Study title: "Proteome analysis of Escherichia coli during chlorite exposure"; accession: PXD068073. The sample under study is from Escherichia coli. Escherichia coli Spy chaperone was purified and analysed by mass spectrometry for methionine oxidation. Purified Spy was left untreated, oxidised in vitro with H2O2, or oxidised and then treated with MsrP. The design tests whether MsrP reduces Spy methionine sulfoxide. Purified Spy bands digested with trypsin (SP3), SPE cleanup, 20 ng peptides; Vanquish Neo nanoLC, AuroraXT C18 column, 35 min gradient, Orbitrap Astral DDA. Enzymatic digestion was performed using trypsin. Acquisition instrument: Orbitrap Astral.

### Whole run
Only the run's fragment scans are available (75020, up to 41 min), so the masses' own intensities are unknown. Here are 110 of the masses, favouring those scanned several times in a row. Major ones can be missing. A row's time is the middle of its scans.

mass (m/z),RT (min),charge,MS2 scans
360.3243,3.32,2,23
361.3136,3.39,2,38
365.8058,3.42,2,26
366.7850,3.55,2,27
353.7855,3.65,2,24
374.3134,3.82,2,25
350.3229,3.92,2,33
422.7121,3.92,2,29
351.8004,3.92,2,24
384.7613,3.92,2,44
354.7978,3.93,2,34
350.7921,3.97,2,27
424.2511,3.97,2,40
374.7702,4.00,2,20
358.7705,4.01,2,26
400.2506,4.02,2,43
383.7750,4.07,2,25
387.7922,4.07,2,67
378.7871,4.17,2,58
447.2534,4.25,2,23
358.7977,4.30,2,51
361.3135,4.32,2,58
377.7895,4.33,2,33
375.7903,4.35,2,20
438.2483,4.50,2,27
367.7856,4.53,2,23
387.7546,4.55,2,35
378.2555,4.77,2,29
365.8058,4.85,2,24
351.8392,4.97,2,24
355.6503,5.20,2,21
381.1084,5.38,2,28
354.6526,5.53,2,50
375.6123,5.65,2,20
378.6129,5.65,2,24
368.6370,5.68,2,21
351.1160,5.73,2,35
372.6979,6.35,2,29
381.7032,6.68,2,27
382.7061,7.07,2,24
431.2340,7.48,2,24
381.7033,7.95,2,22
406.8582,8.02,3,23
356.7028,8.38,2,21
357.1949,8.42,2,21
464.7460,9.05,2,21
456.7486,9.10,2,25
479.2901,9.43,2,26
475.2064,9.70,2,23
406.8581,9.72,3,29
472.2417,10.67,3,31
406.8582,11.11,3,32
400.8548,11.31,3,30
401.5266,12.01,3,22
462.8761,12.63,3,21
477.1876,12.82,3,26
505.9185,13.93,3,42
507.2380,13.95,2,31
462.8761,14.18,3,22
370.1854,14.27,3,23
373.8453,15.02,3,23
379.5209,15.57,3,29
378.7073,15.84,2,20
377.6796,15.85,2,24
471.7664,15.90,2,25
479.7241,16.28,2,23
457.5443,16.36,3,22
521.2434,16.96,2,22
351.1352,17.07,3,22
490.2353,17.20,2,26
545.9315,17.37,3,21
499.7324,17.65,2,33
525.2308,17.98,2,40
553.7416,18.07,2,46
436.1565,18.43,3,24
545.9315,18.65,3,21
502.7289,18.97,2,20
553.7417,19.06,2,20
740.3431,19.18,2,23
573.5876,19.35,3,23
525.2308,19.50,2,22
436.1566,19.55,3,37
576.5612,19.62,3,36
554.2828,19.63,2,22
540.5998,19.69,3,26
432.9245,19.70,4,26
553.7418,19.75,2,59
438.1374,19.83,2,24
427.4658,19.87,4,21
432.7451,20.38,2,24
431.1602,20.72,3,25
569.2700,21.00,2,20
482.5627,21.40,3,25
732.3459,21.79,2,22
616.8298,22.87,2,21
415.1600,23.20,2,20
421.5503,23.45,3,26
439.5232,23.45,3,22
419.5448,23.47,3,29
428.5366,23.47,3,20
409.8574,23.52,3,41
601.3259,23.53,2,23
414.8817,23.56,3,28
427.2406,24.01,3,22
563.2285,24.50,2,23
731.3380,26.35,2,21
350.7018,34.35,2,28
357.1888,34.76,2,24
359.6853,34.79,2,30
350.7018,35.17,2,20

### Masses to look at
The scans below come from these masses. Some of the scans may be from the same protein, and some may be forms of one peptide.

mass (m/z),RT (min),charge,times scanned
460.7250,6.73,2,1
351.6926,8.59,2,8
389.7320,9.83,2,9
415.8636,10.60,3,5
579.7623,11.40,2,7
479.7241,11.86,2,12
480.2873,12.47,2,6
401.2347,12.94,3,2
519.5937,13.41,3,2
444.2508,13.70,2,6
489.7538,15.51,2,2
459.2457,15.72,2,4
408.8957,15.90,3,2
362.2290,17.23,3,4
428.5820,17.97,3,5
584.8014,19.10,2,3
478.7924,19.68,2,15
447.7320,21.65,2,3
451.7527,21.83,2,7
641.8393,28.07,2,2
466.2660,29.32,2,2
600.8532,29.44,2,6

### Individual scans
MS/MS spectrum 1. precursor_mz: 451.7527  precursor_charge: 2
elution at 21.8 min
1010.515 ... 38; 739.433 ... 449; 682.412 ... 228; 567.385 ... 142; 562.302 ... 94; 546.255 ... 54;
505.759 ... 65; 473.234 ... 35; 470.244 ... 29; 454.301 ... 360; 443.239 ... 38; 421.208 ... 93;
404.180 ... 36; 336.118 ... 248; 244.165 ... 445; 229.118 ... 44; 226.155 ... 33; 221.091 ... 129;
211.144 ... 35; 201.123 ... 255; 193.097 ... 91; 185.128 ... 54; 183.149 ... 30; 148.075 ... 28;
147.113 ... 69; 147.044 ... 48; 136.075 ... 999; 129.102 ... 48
First choice: YGDIPLPK
Probability: 0.99
From: Ribosomal large subunit pseudouridine synthase B (rluB, Q8X4Q8)
Peak identities:
1010.515 ... 38 [n/a]; 739.433 ... 449 [y7]; 682.412 ... 228 [y6]; 567.385 ... 142 [y5]; 562.302 ... 94 [n/a]; 546.255 ... 54 [b5];
505.759 ... 65 [n/a]; 473.234 ... 35 [n/a]; 470.244 ... 29 [n/a]; 454.301 ... 360 [y4]; 443.239 ... 38 [precursor-NH3²⁺]; 421.208 ... 93 [n/a];
404.180 ... 36 [n/a]; 336.118 ... 248 [b3]; 244.165 ... 445 [y2]; 229.118 ... 44 [int DI]; 226.155 ... 33 [y2-H2O]; 221.091 ... 129 [b2];
211.144 ... 35 [int IP]; 201.123 ... 255 [int DI-CO]; 193.097 ... 91 [a2]; 185.128 ... 54 [n/a]; 183.149 ... 30 [int IP-CO]; 148.075 ... 28 [n/a];
147.113 ... 69 [y1]; 147.044 ... 48 [n/a]; 136.075 ... 999 [imm(Y)]; 129.102 ... 48 [y1-H2O]

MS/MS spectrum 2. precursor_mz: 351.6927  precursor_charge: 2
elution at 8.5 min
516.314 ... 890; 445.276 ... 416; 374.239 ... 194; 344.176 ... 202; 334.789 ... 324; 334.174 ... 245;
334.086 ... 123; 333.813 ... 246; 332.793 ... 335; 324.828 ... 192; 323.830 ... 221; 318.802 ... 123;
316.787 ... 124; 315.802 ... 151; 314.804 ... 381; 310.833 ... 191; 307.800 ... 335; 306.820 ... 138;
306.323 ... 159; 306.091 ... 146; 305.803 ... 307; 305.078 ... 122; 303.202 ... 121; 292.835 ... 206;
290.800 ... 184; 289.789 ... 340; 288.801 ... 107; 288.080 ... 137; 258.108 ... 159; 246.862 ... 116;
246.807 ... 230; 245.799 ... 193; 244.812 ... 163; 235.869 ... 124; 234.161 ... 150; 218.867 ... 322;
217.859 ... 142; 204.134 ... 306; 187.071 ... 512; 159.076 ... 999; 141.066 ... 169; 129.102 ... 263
First choice: DAAAAVGK
Probability: 0.99
From: Large ribosomal subunit protein uL18 (rplR, P0C020)
Peak identities:
516.314 ... 890 [y6]; 445.276 ... 416 [y5]; 374.239 ... 194 [y4]; 344.176 ... 202 [n/a]; 334.789 ... 324 [n/a]; 334.174 ... 245 [n/a];
334.086 ... 123 [n/a]; 333.813 ... 246 [n/a]; 332.793 ... 335 [n/a]; 324.828 ... 192 [n/a]; 323.830 ... 221 [n/a]; 318.802 ... 123 [n/a];
316.787 ... 124 [n/a]; 315.802 ... 151 [n/a]; 314.804 ... 381 [n/a]; 310.833 ... 191 [n/a]; 307.800 ... 335 [n/a]; 306.820 ... 138 [n/a];
306.323 ... 159 [n/a]; 306.091 ... 146 [n/a]; 305.803 ... 307 [n/a]; 305.078 ... 122 [n/a]; 303.202 ... 121 [y3]; 292.835 ... 206 [n/a];
290.800 ... 184 [n/a]; 289.789 ... 340 [n/a]; 288.801 ... 107 [n/a]; 288.080 ... 137 [n/a]; 258.108 ... 159 [b3]; 246.862 ... 116 [n/a];
246.807 ... 230 [n/a]; 245.799 ... 193 [n/a]; 244.812 ... 163 [n/a]; 235.869 ... 124 [n/a]; 234.161 ... 150 [n/a]; 218.867 ... 322 [n/a];
217.859 ... 142 [n/a]; 204.134 ... 306 [y2]; 187.071 ... 512 [b2]; 159.076 ... 999 [a2]; 141.066 ... 169 [n/a]; 129.102 ... 263 [y1-H2O]

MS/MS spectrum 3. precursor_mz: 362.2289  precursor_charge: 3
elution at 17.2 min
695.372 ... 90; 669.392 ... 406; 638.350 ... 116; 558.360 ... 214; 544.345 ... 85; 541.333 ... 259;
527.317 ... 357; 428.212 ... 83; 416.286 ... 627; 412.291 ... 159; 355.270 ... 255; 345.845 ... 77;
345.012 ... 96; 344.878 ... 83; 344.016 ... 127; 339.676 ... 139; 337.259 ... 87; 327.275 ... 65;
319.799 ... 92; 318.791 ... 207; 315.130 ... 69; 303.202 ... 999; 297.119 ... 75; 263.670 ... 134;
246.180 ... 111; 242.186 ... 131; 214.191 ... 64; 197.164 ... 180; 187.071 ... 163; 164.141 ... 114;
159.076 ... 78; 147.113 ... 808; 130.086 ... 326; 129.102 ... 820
First choice: KIIGEQLGVK
Probability: 0.99
From: Acyl carrier protein (acpP, P0A6B0)
Peak identities:
695.372 ... 90 [n/a]; 669.392 ... 406 [b6]; 638.350 ... 116 [n/a]; 558.360 ... 214 [n/a]; 544.345 ... 85 [y5]; 541.333 ... 259 [b5];
527.317 ... 357 [y5-NH3]; 428.212 ... 83 [int IGEQ]; 416.286 ... 627 [y4]; 412.291 ... 159 [b4]; 355.270 ... 255 [b3]; 345.845 ... 77 [n/a];
345.012 ... 96 [n/a]; 344.878 ... 83 [n/a]; 344.016 ... 127 [n/a]; 339.676 ... 139 [n/a]; 337.259 ... 87 [b3-H2O]; 327.275 ... 65 [a3];
319.799 ... 92 [n/a]; 318.791 ... 207 [n/a]; 315.130 ... 69 [int GEQ]; 303.202 ... 999 [y3]; 297.119 ... 75 [int GEQ-H2O]; 263.670 ... 134 [n/a];
246.180 ... 111 [y2]; 242.186 ... 131 [b2]; 214.191 ... 64 [a2]; 197.164 ... 180 [n/a]; 187.071 ... 163 [int GE]; 164.141 ... 114 [n/a];
159.076 ... 78 [int GE-CO]; 147.113 ... 808 [y1]; 130.086 ... 326 [y1-NH3]; 129.102 ... 820 [y1-H2O]

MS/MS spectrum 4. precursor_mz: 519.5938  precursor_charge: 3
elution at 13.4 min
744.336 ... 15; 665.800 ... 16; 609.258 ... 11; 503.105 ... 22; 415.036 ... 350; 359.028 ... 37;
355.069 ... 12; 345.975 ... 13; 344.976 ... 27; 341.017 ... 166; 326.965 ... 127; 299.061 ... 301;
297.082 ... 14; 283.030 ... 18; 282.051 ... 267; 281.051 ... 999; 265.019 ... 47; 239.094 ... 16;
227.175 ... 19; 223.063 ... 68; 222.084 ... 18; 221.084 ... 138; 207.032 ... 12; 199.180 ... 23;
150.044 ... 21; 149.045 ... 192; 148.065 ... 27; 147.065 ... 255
First choice: IIISEEQGSNSHSR
Probability: 0.60
From: Polyphosphate kinase (ppk, P0A7B2), if the peptide is right
Peak identities:
744.336 ... 15 [y7]; 665.800 ... 16 [y12²⁺]; 609.258 ... 11 [y11²⁺]; 503.105 ... 22 [n/a]; 415.036 ... 350 [n/a]; 359.028 ... 37 [n/a];
355.069 ... 12 [n/a]; 345.975 ... 13 [n/a]; 344.976 ... 27 [n/a]; 341.017 ... 166 [n/a]; 326.965 ... 127 [n/a]; 299.061 ... 301 [n/a];
297.082 ... 14 [n/a]; 283.030 ... 18 [n/a]; 282.051 ... 267 [n/a]; 281.051 ... 999 [n/a]; 265.019 ... 47 [n/a]; 239.094 ... 16 [n/a];
227.175 ... 19 [b2]; 223.063 ... 68 [n/a]; 222.084 ... 18 [n/a]; 221.084 ... 138 [n/a]; 207.032 ... 12 [n/a]; 199.180 ... 23 [a2];
150.044 ... 21 [n/a]; 149.045 ... 192 [n/a]; 148.065 ... 27 [n/a]; 147.065 ... 255 [n/a]

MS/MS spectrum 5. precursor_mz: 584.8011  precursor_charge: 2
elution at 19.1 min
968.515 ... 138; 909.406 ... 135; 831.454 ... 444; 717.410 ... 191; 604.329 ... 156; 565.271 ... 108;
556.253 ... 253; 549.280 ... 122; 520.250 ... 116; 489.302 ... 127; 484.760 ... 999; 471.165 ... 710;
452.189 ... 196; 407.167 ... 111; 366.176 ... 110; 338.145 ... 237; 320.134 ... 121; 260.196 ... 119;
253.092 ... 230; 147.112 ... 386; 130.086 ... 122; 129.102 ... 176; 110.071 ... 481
First choice: AEHNLDASAIK
Probability: 0.99
From: Dihydrolipoyllysine-residue succinyltransferase component of 2-oxoglutarate dehydrogenase complex (sucB, P0AFG7)
Peak identities:
968.515 ... 138 [y9]; 909.406 ... 135 [b9]; 831.454 ... 444 [y8]; 717.410 ... 191 [y7]; 604.329 ... 156 [y6]; 565.271 ... 108 [b5];
556.253 ... 253 [n/a]; 549.280 ... 122 [y10²⁺]; 520.250 ... 116 [n/a]; 489.302 ... 127 [y5]; 484.760 ... 999 [y9²⁺]; 471.165 ... 710 [n/a];
452.189 ... 196 [b4]; 407.167 ... 111 [n/a]; 366.176 ... 110 [n/a]; 338.145 ... 237 [b3]; 320.134 ... 121 [b3-H2O]; 260.196 ... 119 [y2];
253.092 ... 230 [n/a]; 147.112 ... 386 [y1]; 130.086 ... 122 [y1-NH3]; 129.102 ... 176 [y1-H2O]; 110.071 ... 481 [imm(H)]

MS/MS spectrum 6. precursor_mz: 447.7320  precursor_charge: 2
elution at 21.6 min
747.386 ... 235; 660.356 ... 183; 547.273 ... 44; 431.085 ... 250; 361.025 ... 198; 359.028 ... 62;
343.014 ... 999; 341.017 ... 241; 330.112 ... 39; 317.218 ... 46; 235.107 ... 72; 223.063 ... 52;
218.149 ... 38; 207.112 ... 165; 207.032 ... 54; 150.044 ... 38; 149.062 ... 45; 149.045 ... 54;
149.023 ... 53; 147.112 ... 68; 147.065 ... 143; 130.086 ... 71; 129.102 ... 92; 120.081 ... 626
First choice: FSIDDVAK
Probability: 0.99
From: Glucans biosynthesis protein G (mdoG, P67556)
Peak identities:
747.386 ... 235 [y7]; 660.356 ... 183 [y6]; 547.273 ... 44 [y5]; 431.085 ... 250 [n/a]; 361.025 ... 198 [n/a]; 359.028 ... 62 [n/a];
343.014 ... 999 [n/a]; 341.017 ... 241 [n/a]; 330.112 ... 39 [n/a]; 317.218 ... 46 [y3]; 235.107 ... 72 [b2]; 223.063 ... 52 [n/a];
218.149 ... 38 [y2]; 207.112 ... 165 [a2]; 207.032 ... 54 [n/a]; 150.044 ... 38 [n/a]; 149.062 ... 45 [n/a]; 149.045 ... 54 [n/a];
149.023 ... 53 [n/a]; 147.112 ... 68 [y1]; 147.065 ... 143 [n/a]; 130.086 ... 71 [y1-NH3]; 129.102 ... 92 [y1-H2O]; 120.081 ... 626 [imm(F)]

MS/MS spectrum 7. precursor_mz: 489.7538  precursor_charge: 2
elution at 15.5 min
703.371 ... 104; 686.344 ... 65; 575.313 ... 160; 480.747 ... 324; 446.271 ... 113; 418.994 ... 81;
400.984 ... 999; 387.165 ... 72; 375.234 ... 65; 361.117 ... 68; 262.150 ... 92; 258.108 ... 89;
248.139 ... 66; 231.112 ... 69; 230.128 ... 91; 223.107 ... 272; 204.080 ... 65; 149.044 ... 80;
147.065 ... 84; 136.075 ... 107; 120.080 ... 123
First choice: QFQEALSR
Probability: 0.99
From: Maltodextrin phosphorylase (malP, P00490)
Peak identities:
703.371 ... 104 [y6]; 686.344 ... 65 [y6-NH3]; 575.313 ... 160 [y5]; 480.747 ... 324 [precursor-H2O²⁺]; 446.271 ... 113 [y4]; 418.994 ... 81 [n/a];
400.984 ... 999 [n/a]; 387.165 ... 72 [b3-NH3]; 375.234 ... 65 [y3]; 361.117 ... 68 [n/a]; 262.150 ... 92 [y2]; 258.108 ... 89 [n/a];
248.139 ... 66 [a2]; 231.112 ... 69 [n/a]; 230.128 ... 91 [n/a]; 223.107 ... 272 [n/a]; 204.080 ... 65 [n/a]; 149.044 ... 80 [n/a];
147.065 ... 84 [n/a]; 136.075 ... 107 [n/a]; 120.080 ... 123 [imm(F)]

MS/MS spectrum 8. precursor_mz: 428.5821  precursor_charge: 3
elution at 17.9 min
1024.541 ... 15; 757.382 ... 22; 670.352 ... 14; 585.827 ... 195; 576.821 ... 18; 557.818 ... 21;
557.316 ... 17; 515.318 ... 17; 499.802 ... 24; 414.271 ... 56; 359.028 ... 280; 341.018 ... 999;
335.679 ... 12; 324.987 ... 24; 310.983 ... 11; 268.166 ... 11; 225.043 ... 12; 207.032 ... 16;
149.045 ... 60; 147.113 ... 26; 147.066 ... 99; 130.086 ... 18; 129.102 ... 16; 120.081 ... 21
First choice: LGDRVEVTPGLK
Probability: 0.99
From: Ribosomal large subunit pseudouridine synthase B (rluB, Q8X4Q8)
Peak identities:
1024.541 ... 15 [b10]; 757.382 ... 22 [n/a]; 670.352 ... 14 [b6]; 585.827 ... 195 [y11²⁺]; 576.821 ... 18 [y11-H2O²⁺]; 557.818 ... 21 [y10²⁺+i];
557.316 ... 17 [y10²⁺]; 515.318 ... 17 [y5]; 499.802 ... 24 [y9²⁺]; 414.271 ... 56 [y4]; 359.028 ... 280 [n/a]; 341.018 ... 999 [n/a];
335.679 ... 12 [b6²⁺]; 324.987 ... 24 [n/a]; 310.983 ... 11 [n/a]; 268.166 ... 11 [int PGL]; 225.043 ... 12 [n/a]; 207.032 ... 16 [n/a];
149.045 ... 60 [n/a]; 147.113 ... 26 [y1]; 147.066 ... 99 [n/a]; 130.086 ... 18 [y1-NH3]; 129.102 ... 16 [y1-H2O]; 120.081 ... 21 [n/a]

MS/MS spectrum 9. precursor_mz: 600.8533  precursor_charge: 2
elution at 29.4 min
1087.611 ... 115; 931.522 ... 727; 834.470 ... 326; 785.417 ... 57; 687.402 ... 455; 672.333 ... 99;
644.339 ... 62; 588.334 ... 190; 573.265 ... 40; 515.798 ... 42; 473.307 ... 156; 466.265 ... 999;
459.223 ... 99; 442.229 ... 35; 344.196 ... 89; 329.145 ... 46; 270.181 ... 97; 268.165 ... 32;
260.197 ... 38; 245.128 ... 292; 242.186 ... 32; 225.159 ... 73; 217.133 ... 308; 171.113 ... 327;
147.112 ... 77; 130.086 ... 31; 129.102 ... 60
First choice: IGVPFVDGGVIK
Probability: 0.99
From: Large ribosomal subunit protein bL21 (rplU, P0AG49)
Peak identities:
1087.611 ... 115 [y11]; 931.522 ... 727 [y9]; 834.470 ... 326 [y8]; 785.417 ... 57 [b8]; 687.402 ... 455 [y7]; 672.333 ... 99 [n/a];
644.339 ... 62 [n/a]; 588.334 ... 190 [y6]; 573.265 ... 40 [int PFVDGG]; 515.798 ... 42 [y10²⁺]; 473.307 ... 156 [y5]; 466.265 ... 999 [y9²⁺];
459.223 ... 99 [int PFVD]; 442.229 ... 35 [n/a]; 344.196 ... 89 [int VPF]; 329.145 ... 46 [int VDGG]; 270.181 ... 97 [b3]; 268.165 ... 32 [n/a];
260.197 ... 38 [y2]; 245.128 ... 292 [int PF]; 242.186 ... 32 [a3]; 225.159 ... 73 [n/a]; 217.133 ... 308 [int PF-CO]; 171.113 ... 327 [b2];
147.112 ... 77 [y1]; 130.086 ... 31 [y1-NH3]; 129.102 ... 60 [y1-H2O]

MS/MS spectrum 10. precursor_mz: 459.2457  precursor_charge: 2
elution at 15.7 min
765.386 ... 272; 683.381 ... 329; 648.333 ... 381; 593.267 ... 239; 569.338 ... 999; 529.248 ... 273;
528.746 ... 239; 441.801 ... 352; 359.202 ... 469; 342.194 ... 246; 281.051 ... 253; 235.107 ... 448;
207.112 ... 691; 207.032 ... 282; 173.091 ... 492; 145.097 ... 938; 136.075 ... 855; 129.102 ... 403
First choice: YANPIPSR
Probability: 0.90
From: Ribonuclease R (rnr, P21499)
Peak identities:
765.386 ... 272 [n/a]; 683.381 ... 329 [y6]; 648.333 ... 381 [n/a]; 593.267 ... 239 [n/a]; 569.338 ... 999 [y5]; 529.248 ... 273 [n/a];
528.746 ... 239 [n/a]; 441.801 ... 352 [n/a]; 359.202 ... 469 [y3]; 342.194 ... 246 [y6²⁺]; 281.051 ... 253 [n/a]; 235.107 ... 448 [b2];
207.112 ... 691 [a2]; 207.032 ... 282 [n/a]; 173.091 ... 492 [n/a]; 145.097 ... 938 [n/a]; 136.075 ... 855 [imm(Y)]; 129.102 ... 403 [n/a]

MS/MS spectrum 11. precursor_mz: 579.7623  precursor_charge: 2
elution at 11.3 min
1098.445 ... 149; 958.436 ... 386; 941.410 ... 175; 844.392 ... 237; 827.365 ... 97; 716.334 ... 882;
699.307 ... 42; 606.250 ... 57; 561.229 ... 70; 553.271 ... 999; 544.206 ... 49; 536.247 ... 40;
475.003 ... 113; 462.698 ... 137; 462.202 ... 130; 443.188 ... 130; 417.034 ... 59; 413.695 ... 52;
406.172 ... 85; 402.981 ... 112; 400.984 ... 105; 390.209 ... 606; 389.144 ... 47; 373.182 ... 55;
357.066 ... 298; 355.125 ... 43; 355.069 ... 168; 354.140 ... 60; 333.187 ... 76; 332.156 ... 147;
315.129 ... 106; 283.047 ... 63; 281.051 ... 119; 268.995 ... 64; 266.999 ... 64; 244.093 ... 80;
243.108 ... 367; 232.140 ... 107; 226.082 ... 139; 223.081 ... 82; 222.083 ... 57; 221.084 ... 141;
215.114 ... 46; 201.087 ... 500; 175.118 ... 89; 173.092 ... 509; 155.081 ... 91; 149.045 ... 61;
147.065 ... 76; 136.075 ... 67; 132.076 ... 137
First choice: AENQYYGTGR
Probability: 0.99
From: Small ribosomal subunit protein uS9 (rpsI, P0A7X5)
Peak identities:
1098.445 ... 149 [n/a]; 958.436 ... 386 [y8]; 941.410 ... 175 [y8-NH3]; 844.392 ... 237 [y7]; 827.365 ... 97 [y7-NH3]; 716.334 ... 882 [y6];
699.307 ... 42 [y6-NH3]; 606.250 ... 57 [b5]; 561.229 ... 70 [n/a]; 553.271 ... 999 [y5]; 544.206 ... 49 [n/a]; 536.247 ... 40 [y5-NH3];
475.003 ... 113 [n/a]; 462.698 ... 137 [n/a]; 462.202 ... 130 [n/a]; 443.188 ... 130 [b4]; 417.034 ... 59 [n/a]; 413.695 ... 52 [y7-H2O²⁺];
406.172 ... 85 [int NQY]; 402.981 ... 112 [n/a]; 400.984 ... 105 [n/a]; 390.209 ... 606 [y4]; 389.144 ... 47 [n/a]; 373.182 ... 55 [y4-NH3];
357.066 ... 298 [n/a]; 355.125 ... 43 [n/a]; 355.069 ... 168 [n/a]; 354.140 ... 60 [n/a]; 333.187 ... 76 [y3]; 332.156 ... 147 [n/a];
315.129 ... 106 [b3]; 283.047 ... 63 [n/a]; 281.051 ... 119 [n/a]; 268.995 ... 64 [n/a]; 266.999 ... 64 [n/a]; 244.093 ... 80 [int EN];
243.108 ... 367 [int NQ]; 232.140 ... 107 [y2]; 226.082 ... 139 [int EN-H2O]; 223.081 ... 82 [n/a]; 222.083 ... 57 [n/a]; 221.084 ... 141 [n/a];
215.114 ... 46 [y2-NH3]; 201.087 ... 500 [b2]; 175.118 ... 89 [y1]; 173.092 ... 509 [a2]; 155.081 ... 91 [n/a]; 149.045 ... 61 [n/a];
147.065 ... 76 [n/a]; 136.075 ... 67 [imm(Y)]; 132.076 ... 137 [n/a]

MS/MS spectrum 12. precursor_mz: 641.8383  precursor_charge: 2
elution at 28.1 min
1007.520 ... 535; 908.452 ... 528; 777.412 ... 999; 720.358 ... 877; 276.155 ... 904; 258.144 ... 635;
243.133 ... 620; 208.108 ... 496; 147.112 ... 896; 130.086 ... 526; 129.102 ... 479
First choice: QPLE(-18.01)LVDMVEK
Probability: 0.75
From: Small ribosomal subunit protein uS9 (rpsI, P0A7X5), if the peptide is right
Peak identities:
1007.520 ... 535 [b9]; 908.452 ... 528 [b8]; 777.412 ... 999 [b7]; 720.358 ... 877 [y6]; 276.155 ... 904 [y2]; 258.144 ... 635 [y2-H2O];
243.133 ... 620 [n/a]; 208.108 ... 496 [b2-H2O]; 147.112 ... 896 [y1]; 130.086 ... 526 [y1-NH3]; 129.102 ... 479 [y1-H2O]

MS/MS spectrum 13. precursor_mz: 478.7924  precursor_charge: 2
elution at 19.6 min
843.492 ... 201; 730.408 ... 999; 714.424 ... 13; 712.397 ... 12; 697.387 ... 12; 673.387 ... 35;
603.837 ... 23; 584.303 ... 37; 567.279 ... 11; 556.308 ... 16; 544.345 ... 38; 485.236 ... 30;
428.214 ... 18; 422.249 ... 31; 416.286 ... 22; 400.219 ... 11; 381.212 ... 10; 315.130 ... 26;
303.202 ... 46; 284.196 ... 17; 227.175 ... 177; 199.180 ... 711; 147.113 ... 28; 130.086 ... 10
Relative to scan 3, the neutral mass is about 128.09 Da lighter. Shared peaks include that scan's y1, y3, y4 and y5. Moved by the same mass: scan 3's b3 to 227.175 (b2 here), b4 to 284.196 (b3 here).
First choice: IIGEQLGVK
Probability: 0.99
From: Acyl carrier protein (acpP, P0A6B0)
Peak identities:
843.492 ... 201 [y8]; 730.408 ... 999 [y7]; 714.424 ... 13 [n/a]; 712.397 ... 12 [y7-H2O]; 697.387 ... 12 [n/a]; 673.387 ... 35 [y6];
603.837 ... 23 [n/a]; 584.303 ... 37 [n/a]; 567.279 ... 11 [n/a]; 556.308 ... 16 [n/a]; 544.345 ... 38 [y5]; 485.236 ... 30 [n/a];
428.214 ... 18 [int IGEQ]; 422.249 ... 31 [y8²⁺]; 416.286 ... 22 [y4]; 400.219 ... 11 [n/a]; 381.212 ... 10 [n/a]; 315.130 ... 26 [int GEQ];
303.202 ... 46 [y3]; 284.196 ... 17 [b3]; 227.175 ... 177 [b2]; 199.180 ... 711 [a2]; 147.113 ... 28 [y1]; 130.086 ... 10 [y1-NH3]

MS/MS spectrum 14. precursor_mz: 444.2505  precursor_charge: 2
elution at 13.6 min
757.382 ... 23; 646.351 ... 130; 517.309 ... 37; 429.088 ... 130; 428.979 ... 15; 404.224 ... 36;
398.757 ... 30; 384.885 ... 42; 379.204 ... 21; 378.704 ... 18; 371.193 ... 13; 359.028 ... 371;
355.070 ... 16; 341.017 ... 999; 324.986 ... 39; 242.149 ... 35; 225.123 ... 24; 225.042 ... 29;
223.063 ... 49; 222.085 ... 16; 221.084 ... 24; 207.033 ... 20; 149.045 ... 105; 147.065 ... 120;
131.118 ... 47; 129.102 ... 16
First choice: LQELGATR
Probability: 0.90
From: Large ribosomal subunit protein uL18 (rplR, P0C020)
Peak identities:
757.382 ... 23 [y7-NH3]; 646.351 ... 130 [y6]; 517.309 ... 37 [y5]; 429.088 ... 130 [n/a]; 428.979 ... 15 [n/a]; 404.224 ... 36 [y4];
398.757 ... 30 [n/a]; 384.885 ... 42 [n/a]; 379.204 ... 21 [n/a]; 378.704 ... 18 [y7-H2O²⁺]; 371.193 ... 13 [b3]; 359.028 ... 371 [n/a];
355.070 ... 16 [n/a]; 341.017 ... 999 [n/a]; 324.986 ... 39 [n/a]; 242.149 ... 35 [b2]; 225.123 ... 24 [b2-NH3]; 225.042 ... 29 [n/a];
223.063 ... 49 [n/a]; 222.085 ... 16 [n/a]; 221.084 ... 24 [n/a]; 207.033 ... 20 [n/a]; 149.045 ... 105 [n/a]; 147.065 ... 120 [n/a];
131.118 ... 47 [n/a]; 129.102 ... 16 [n/a]

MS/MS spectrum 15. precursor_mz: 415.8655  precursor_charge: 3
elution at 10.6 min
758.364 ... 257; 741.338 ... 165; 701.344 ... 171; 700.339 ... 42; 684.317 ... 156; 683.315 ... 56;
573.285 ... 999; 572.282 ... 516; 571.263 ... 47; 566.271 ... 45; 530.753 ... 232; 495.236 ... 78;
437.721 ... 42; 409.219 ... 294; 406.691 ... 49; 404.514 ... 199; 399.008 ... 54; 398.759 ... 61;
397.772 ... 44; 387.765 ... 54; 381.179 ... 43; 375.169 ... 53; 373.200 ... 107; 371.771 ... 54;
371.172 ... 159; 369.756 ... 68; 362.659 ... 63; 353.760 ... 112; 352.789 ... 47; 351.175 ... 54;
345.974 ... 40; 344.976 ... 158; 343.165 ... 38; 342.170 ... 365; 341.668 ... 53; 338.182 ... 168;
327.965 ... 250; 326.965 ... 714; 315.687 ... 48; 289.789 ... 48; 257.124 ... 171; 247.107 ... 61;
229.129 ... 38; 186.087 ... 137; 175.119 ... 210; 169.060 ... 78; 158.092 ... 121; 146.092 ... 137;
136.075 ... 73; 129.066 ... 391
First choice: NAADEDRDALR
Probability: 0.99
From: Cell division protein FtsZ (ftsZ, P0A9A8)
Peak identities:
758.364 ... 257 [n/a]; 741.338 ... 165 [n/a]; 701.344 ... 171 [n/a]; 700.339 ... 42 [n/a]; 684.317 ... 156 [n/a]; 683.315 ... 56 [n/a];
573.285 ... 999 [n/a]; 572.282 ... 516 [n/a]; 571.263 ... 47 [n/a]; 566.271 ... 45 [y10²⁺]; 530.753 ... 232 [y9²⁺]; 495.236 ... 78 [y8²⁺];
437.721 ... 42 [y7²⁺]; 409.219 ... 294 [n/a]; 406.691 ... 49 [n/a]; 404.514 ... 199 [n/a]; 399.008 ... 54 [n/a]; 398.759 ... 61 [n/a];
397.772 ... 44 [n/a]; 387.765 ... 54 [n/a]; 381.179 ... 43 [n/a]; 375.169 ... 53 [n/a]; 373.200 ... 107 [y6²⁺]; 371.771 ... 54 [n/a];
371.172 ... 159 [n/a]; 369.756 ... 68 [n/a]; 362.659 ... 63 [n/a]; 353.760 ... 112 [n/a]; 352.789 ... 47 [n/a]; 351.175 ... 54 [n/a];
345.974 ... 40 [n/a]; 344.976 ... 158 [n/a]; 343.165 ... 38 [n/a]; 342.170 ... 365 [n/a]; 341.668 ... 53 [n/a]; 338.182 ... 168 [n/a];
327.965 ... 250 [n/a]; 326.965 ... 714 [n/a]; 315.687 ... 48 [y5²⁺]; 289.789 ... 48 [n/a]; 257.124 ... 171 [b3]; 247.107 ... 61 [n/a];
229.129 ... 38 [a3]; 186.087 ... 137 [b2]; 175.119 ... 210 [y1]; 169.060 ... 78 [b2-NH3]; 158.092 ... 121 [a2]; 146.092 ... 137 [n/a];
136.075 ... 73 [n/a]; 129.066 ... 391 [n/a]

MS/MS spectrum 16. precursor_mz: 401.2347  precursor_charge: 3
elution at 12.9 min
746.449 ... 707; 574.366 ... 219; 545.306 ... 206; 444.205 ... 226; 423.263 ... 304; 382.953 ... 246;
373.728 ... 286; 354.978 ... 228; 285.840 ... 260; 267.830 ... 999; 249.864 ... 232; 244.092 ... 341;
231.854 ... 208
First choice: INEVTATAVKR
Probability: 0.90
From: Glucans biosynthesis protein G (mdoG, P67556)
Peak identities:
746.449 ... 707 [y7]; 574.366 ... 219 [y5]; 545.306 ... 206 [n/a]; 444.205 ... 226 [int NEVT]; 423.263 ... 304 [y8²⁺]; 382.953 ... 246 [n/a];
373.728 ... 286 [y7²⁺]; 354.978 ... 228 [n/a]; 285.840 ... 260 [n/a]; 267.830 ... 999 [n/a]; 249.864 ... 232 [n/a]; 244.092 ... 341 [n/a];
231.854 ... 208 [n/a]

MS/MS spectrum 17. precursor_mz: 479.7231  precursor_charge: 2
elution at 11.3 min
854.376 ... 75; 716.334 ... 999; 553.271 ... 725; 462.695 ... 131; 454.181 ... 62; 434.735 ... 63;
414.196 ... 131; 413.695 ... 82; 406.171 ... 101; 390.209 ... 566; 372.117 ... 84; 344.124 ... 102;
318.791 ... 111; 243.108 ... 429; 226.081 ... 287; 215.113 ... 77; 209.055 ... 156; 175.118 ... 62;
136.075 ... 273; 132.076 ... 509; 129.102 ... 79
Against scan 11, the neutral mass is about 200.08 Da lighter. Recurring here: scan 11's y1, y4, y5 and y6. Moved by the same mass: scan 11's b4 to 243.108 (b2 here), b5 to 406.171 (b3 here).
First choice: NQYYGTGR
Probability: 0.99
From: Small ribosomal subunit protein uS9 (rpsI, P0A7X5)
Peak identities:
854.376 ... 75 [n/a]; 716.334 ... 999 [y6]; 553.271 ... 725 [y5]; 462.695 ... 131 [n/a]; 454.181 ... 62 [n/a]; 434.735 ... 63 [n/a];
414.196 ... 131 [n/a]; 413.695 ... 82 [y7-H2O²⁺]; 406.171 ... 101 [b3]; 390.209 ... 566 [y4]; 372.117 ... 84 [n/a]; 344.124 ... 102 [n/a];
318.791 ... 111 [n/a]; 243.108 ... 429 [b2]; 226.081 ... 287 [b2-NH3]; 215.113 ... 77 [a2]; 209.055 ... 156 [n/a]; 175.118 ... 62 [y1];
136.075 ... 273 [imm(Y)]; 132.076 ... 509 [n/a]; 129.102 ... 79 [n/a]

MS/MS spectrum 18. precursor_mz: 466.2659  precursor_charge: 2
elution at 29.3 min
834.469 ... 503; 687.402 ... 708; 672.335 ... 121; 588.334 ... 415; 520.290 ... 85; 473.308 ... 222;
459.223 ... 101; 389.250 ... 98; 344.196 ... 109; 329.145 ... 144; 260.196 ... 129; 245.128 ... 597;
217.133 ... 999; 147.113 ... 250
Relative to scan 9, the neutral mass is about 269.17 Da lighter. Shared peaks include scan 9's y1, y2, y5, y6, y7 and y8.
First choice: PFVDGGVIK
Probability: 0.99
From: Large ribosomal subunit protein bL21 (rplU, P0AG49)
Peak identities:
834.469 ... 503 [y8]; 687.402 ... 708 [y7]; 672.335 ... 121 [b7]; 588.334 ... 415 [y6]; 520.290 ... 85 [n/a]; 473.308 ... 222 [y5];
459.223 ... 101 [b4]; 389.250 ... 98 [n/a]; 344.196 ... 109 [b3]; 329.145 ... 144 [int VDGG]; 260.196 ... 129 [y2]; 245.128 ... 597 [b2];
217.133 ... 999 [a2]; 147.113 ... 250 [y1]

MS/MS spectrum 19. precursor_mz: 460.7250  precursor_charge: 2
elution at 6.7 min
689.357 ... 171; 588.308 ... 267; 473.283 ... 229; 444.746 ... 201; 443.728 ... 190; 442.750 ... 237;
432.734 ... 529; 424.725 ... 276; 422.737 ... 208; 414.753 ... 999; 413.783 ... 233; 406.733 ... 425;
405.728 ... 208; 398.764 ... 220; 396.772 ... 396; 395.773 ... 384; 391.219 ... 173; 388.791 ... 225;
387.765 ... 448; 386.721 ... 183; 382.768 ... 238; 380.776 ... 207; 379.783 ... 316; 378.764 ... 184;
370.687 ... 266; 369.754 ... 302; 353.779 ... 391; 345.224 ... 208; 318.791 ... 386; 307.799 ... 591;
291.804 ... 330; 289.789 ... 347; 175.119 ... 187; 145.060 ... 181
First choice: SGSTDQAVR
Probability: 0.90
From: Cytochrome bd-I ubiquinol oxidase subunit 1 (cydA, P0ABJ9)
Peak identities:
689.357 ... 171 [y6]; 588.308 ... 267 [y5]; 473.283 ... 229 [y4]; 444.746 ... 201 [n/a]; 443.728 ... 190 [n/a]; 442.750 ... 237 [n/a];
432.734 ... 529 [n/a]; 424.725 ... 276 [n/a]; 422.737 ... 208 [n/a]; 414.753 ... 999 [n/a]; 413.783 ... 233 [n/a]; 406.733 ... 425 [n/a];
405.728 ... 208 [n/a]; 398.764 ... 220 [n/a]; 396.772 ... 396 [n/a]; 395.773 ... 384 [n/a]; 391.219 ... 173 [n/a]; 388.791 ... 225 [n/a];
387.765 ... 448 [n/a]; 386.721 ... 183 [n/a]; 382.768 ... 238 [n/a]; 380.776 ... 207 [n/a]; 379.783 ... 316 [n/a]; 378.764 ... 184 [n/a];
370.687 ... 266 [n/a]; 369.754 ... 302 [n/a]; 353.779 ... 391 [n/a]; 345.224 ... 208 [y3]; 318.791 ... 386 [n/a]; 307.799 ... 591 [n/a];
291.804 ... 330 [n/a]; 289.789 ... 347 [n/a]; 175.119 ... 187 [y1]; 145.060 ... 181 [b2]

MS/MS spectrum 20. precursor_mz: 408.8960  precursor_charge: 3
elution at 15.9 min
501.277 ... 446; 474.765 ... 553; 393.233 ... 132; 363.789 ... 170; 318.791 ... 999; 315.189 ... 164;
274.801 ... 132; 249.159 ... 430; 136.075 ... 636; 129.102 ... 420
First choice: YLYGVKPGATR
Probability: 0.90
From: RNA chaperone ProQ (proQ, P45577)
Peak identities:
501.277 ... 446 [y5]; 474.765 ... 553 [y9²⁺]; 393.233 ... 132 [y8²⁺]; 363.789 ... 170 [n/a]; 318.791 ... 999 [n/a]; 315.189 ... 164 [y6²⁺];
274.801 ... 132 [n/a]; 249.159 ... 430 [a2]; 136.075 ... 636 [imm(Y)]; 129.102 ... 420 [n/a]

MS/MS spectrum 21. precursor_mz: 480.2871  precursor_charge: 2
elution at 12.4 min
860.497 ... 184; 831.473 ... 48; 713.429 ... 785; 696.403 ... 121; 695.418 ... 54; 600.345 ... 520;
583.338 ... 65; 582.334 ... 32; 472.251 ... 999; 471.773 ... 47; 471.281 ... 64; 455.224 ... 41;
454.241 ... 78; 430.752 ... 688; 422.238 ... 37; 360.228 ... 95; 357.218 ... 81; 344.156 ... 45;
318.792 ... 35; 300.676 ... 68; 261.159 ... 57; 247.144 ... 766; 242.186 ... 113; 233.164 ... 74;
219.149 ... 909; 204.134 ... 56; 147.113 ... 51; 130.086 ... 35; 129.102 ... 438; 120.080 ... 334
First choice: VFIKPGNGK
Probability: 0.99
From: Small ribosomal subunit protein uS9 (rpsI, P0A7X5)
Peak identities:
860.497 ... 184 [y8]; 831.473 ... 48 [n/a]; 713.429 ... 785 [y7]; 696.403 ... 121 [y7-NH3]; 695.418 ... 54 [n/a]; 600.345 ... 520 [y6];
583.338 ... 65 [n/a]; 582.334 ... 32 [n/a]; 472.251 ... 999 [y5]; 471.773 ... 47 [precursor-NH3²⁺]; 471.281 ... 64 [precursor-H2O²⁺]; 455.224 ... 41 [y5-NH3];
454.241 ... 78 [n/a]; 430.752 ... 688 [y8²⁺]; 422.238 ... 37 [y8-NH3²⁺]; 360.228 ... 95 [b3]; 357.218 ... 81 [y7²⁺]; 344.156 ... 45 [n/a];
318.792 ... 35 [n/a]; 300.676 ... 68 [y6²⁺]; 261.159 ... 57 [int FI]; 247.144 ... 766 [b2]; 242.186 ... 113 [int IK]; 233.164 ... 74 [int FI-CO];
219.149 ... 909 [a2]; 204.134 ... 56 [y2]; 147.113 ... 51 [y1]; 130.086 ... 35 [y1-NH3]; 129.102 ... 438 [y1-H2O]; 120.080 ... 334 [imm(F)]

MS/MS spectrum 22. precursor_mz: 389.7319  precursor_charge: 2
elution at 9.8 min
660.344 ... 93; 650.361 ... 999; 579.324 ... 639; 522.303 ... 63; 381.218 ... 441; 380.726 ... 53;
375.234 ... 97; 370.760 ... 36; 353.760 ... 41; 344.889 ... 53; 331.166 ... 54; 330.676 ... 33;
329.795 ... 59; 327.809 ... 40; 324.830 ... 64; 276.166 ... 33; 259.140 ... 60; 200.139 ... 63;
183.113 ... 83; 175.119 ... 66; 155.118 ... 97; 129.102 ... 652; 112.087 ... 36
First choice: KAGFVTR
Probability: 0.99
From: Small ribosomal subunit protein uS9 (rpsI, P0A7X5)
Peak identities:
660.344 ... 93 [n/a]; 650.361 ... 999 [y6]; 579.324 ... 639 [y5]; 522.303 ... 63 [y4]; 381.218 ... 441 [precursor-NH3²⁺]; 380.726 ... 53 [precursor-H2O²⁺];
375.234 ... 97 [y3]; 370.760 ... 36 [n/a]; 353.760 ... 41 [n/a]; 344.889 ... 53 [n/a]; 331.166 ... 54 [n/a]; 330.676 ... 33 [n/a];
329.795 ... 59 [n/a]; 327.809 ... 40 [n/a]; 324.830 ... 64 [n/a]; 276.166 ... 33 [y2]; 259.140 ... 60 [y2-NH3]; 200.139 ... 63 [b2];
183.113 ... 83 [b2-NH3]; 175.119 ... 66 [y1]; 155.118 ... 97 [n/a]; 129.102 ... 652 [n/a]; 112.087 ... 36 [imm(R-NH3)]

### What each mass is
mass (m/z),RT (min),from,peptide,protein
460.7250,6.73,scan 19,SGSTDQAVR,cydA
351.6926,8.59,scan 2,DAAAAVGK,rplR
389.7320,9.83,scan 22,KAGFVTR,rpsI
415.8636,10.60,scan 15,NAADEDRDALR,ftsZ
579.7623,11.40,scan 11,AENQYYGTGR,rpsI
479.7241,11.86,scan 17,NQYYGTGR,rpsI
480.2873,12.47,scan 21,VFIKPGNGK,rpsI
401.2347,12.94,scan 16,INEVTATAVKR,mdoG
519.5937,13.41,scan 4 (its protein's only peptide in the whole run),IIISEEQGSNSHSR (uncertain),"ppk, if the peptide is right (rests on one peptide)"
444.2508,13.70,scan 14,LQELGATR,rplR
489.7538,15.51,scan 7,QFQEALSR,malP
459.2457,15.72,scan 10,YANPIPSR,rnr
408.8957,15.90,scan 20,YLYGVKPGATR,proQ
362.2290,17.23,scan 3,KIIGEQLGVK,acpP
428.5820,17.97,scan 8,LGDRVEVTPGLK,rluB
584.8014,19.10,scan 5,AEHNLDASAIK,sucB
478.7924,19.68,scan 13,IIGEQLGVK,acpP
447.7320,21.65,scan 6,FSIDDVAK,mdoG
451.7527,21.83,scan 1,YGDIPLPK,rluB
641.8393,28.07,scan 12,QPLE(-18.01)LVDMVEK (uncertain),"rpsI, if the peptide is right"
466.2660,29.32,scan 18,PFVDGGVIK,rplU
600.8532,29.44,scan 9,IGVPFVDGGVIK,rplU

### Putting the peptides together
- Scans 1 and 8: 2 peptides of Ribosomal large subunit pseudouridine synthase B (rluB, Q8X4Q8). These scans cover residues 38-49 and 215-222 of its 290 residues.
- Scans 2 and 14: 2 peptides of Large ribosomal subunit protein uL18 (rplR, P0C020). These scans cover residues 18-25 and 69-76 of its 117 residues.
- Scans 3 and 13: 2 peptides of Acyl carrier protein (acpP, P0A6B0). These scans cover residues 10-19 of its 78 residues.
- Scans 6 and 16: 2 peptides of Glucans biosynthesis protein G (mdoG, P67556). These scans cover residues 23-30 and 95-105 of its 511 residues.
- Scans 9 and 18: 2 peptides of Large ribosomal subunit protein bL21 (rplU, P0AG49). These scans cover residues 49-60 of its 103 residues.
- Scans 11, 17, 21 and 22: 4 peptides of Small ribosomal subunit protein uS9 (rpsI, P0A7X5). These scans cover residues 2-11, 19-27 and 100-106 of its 130 residues. Scan 12 may belong here too.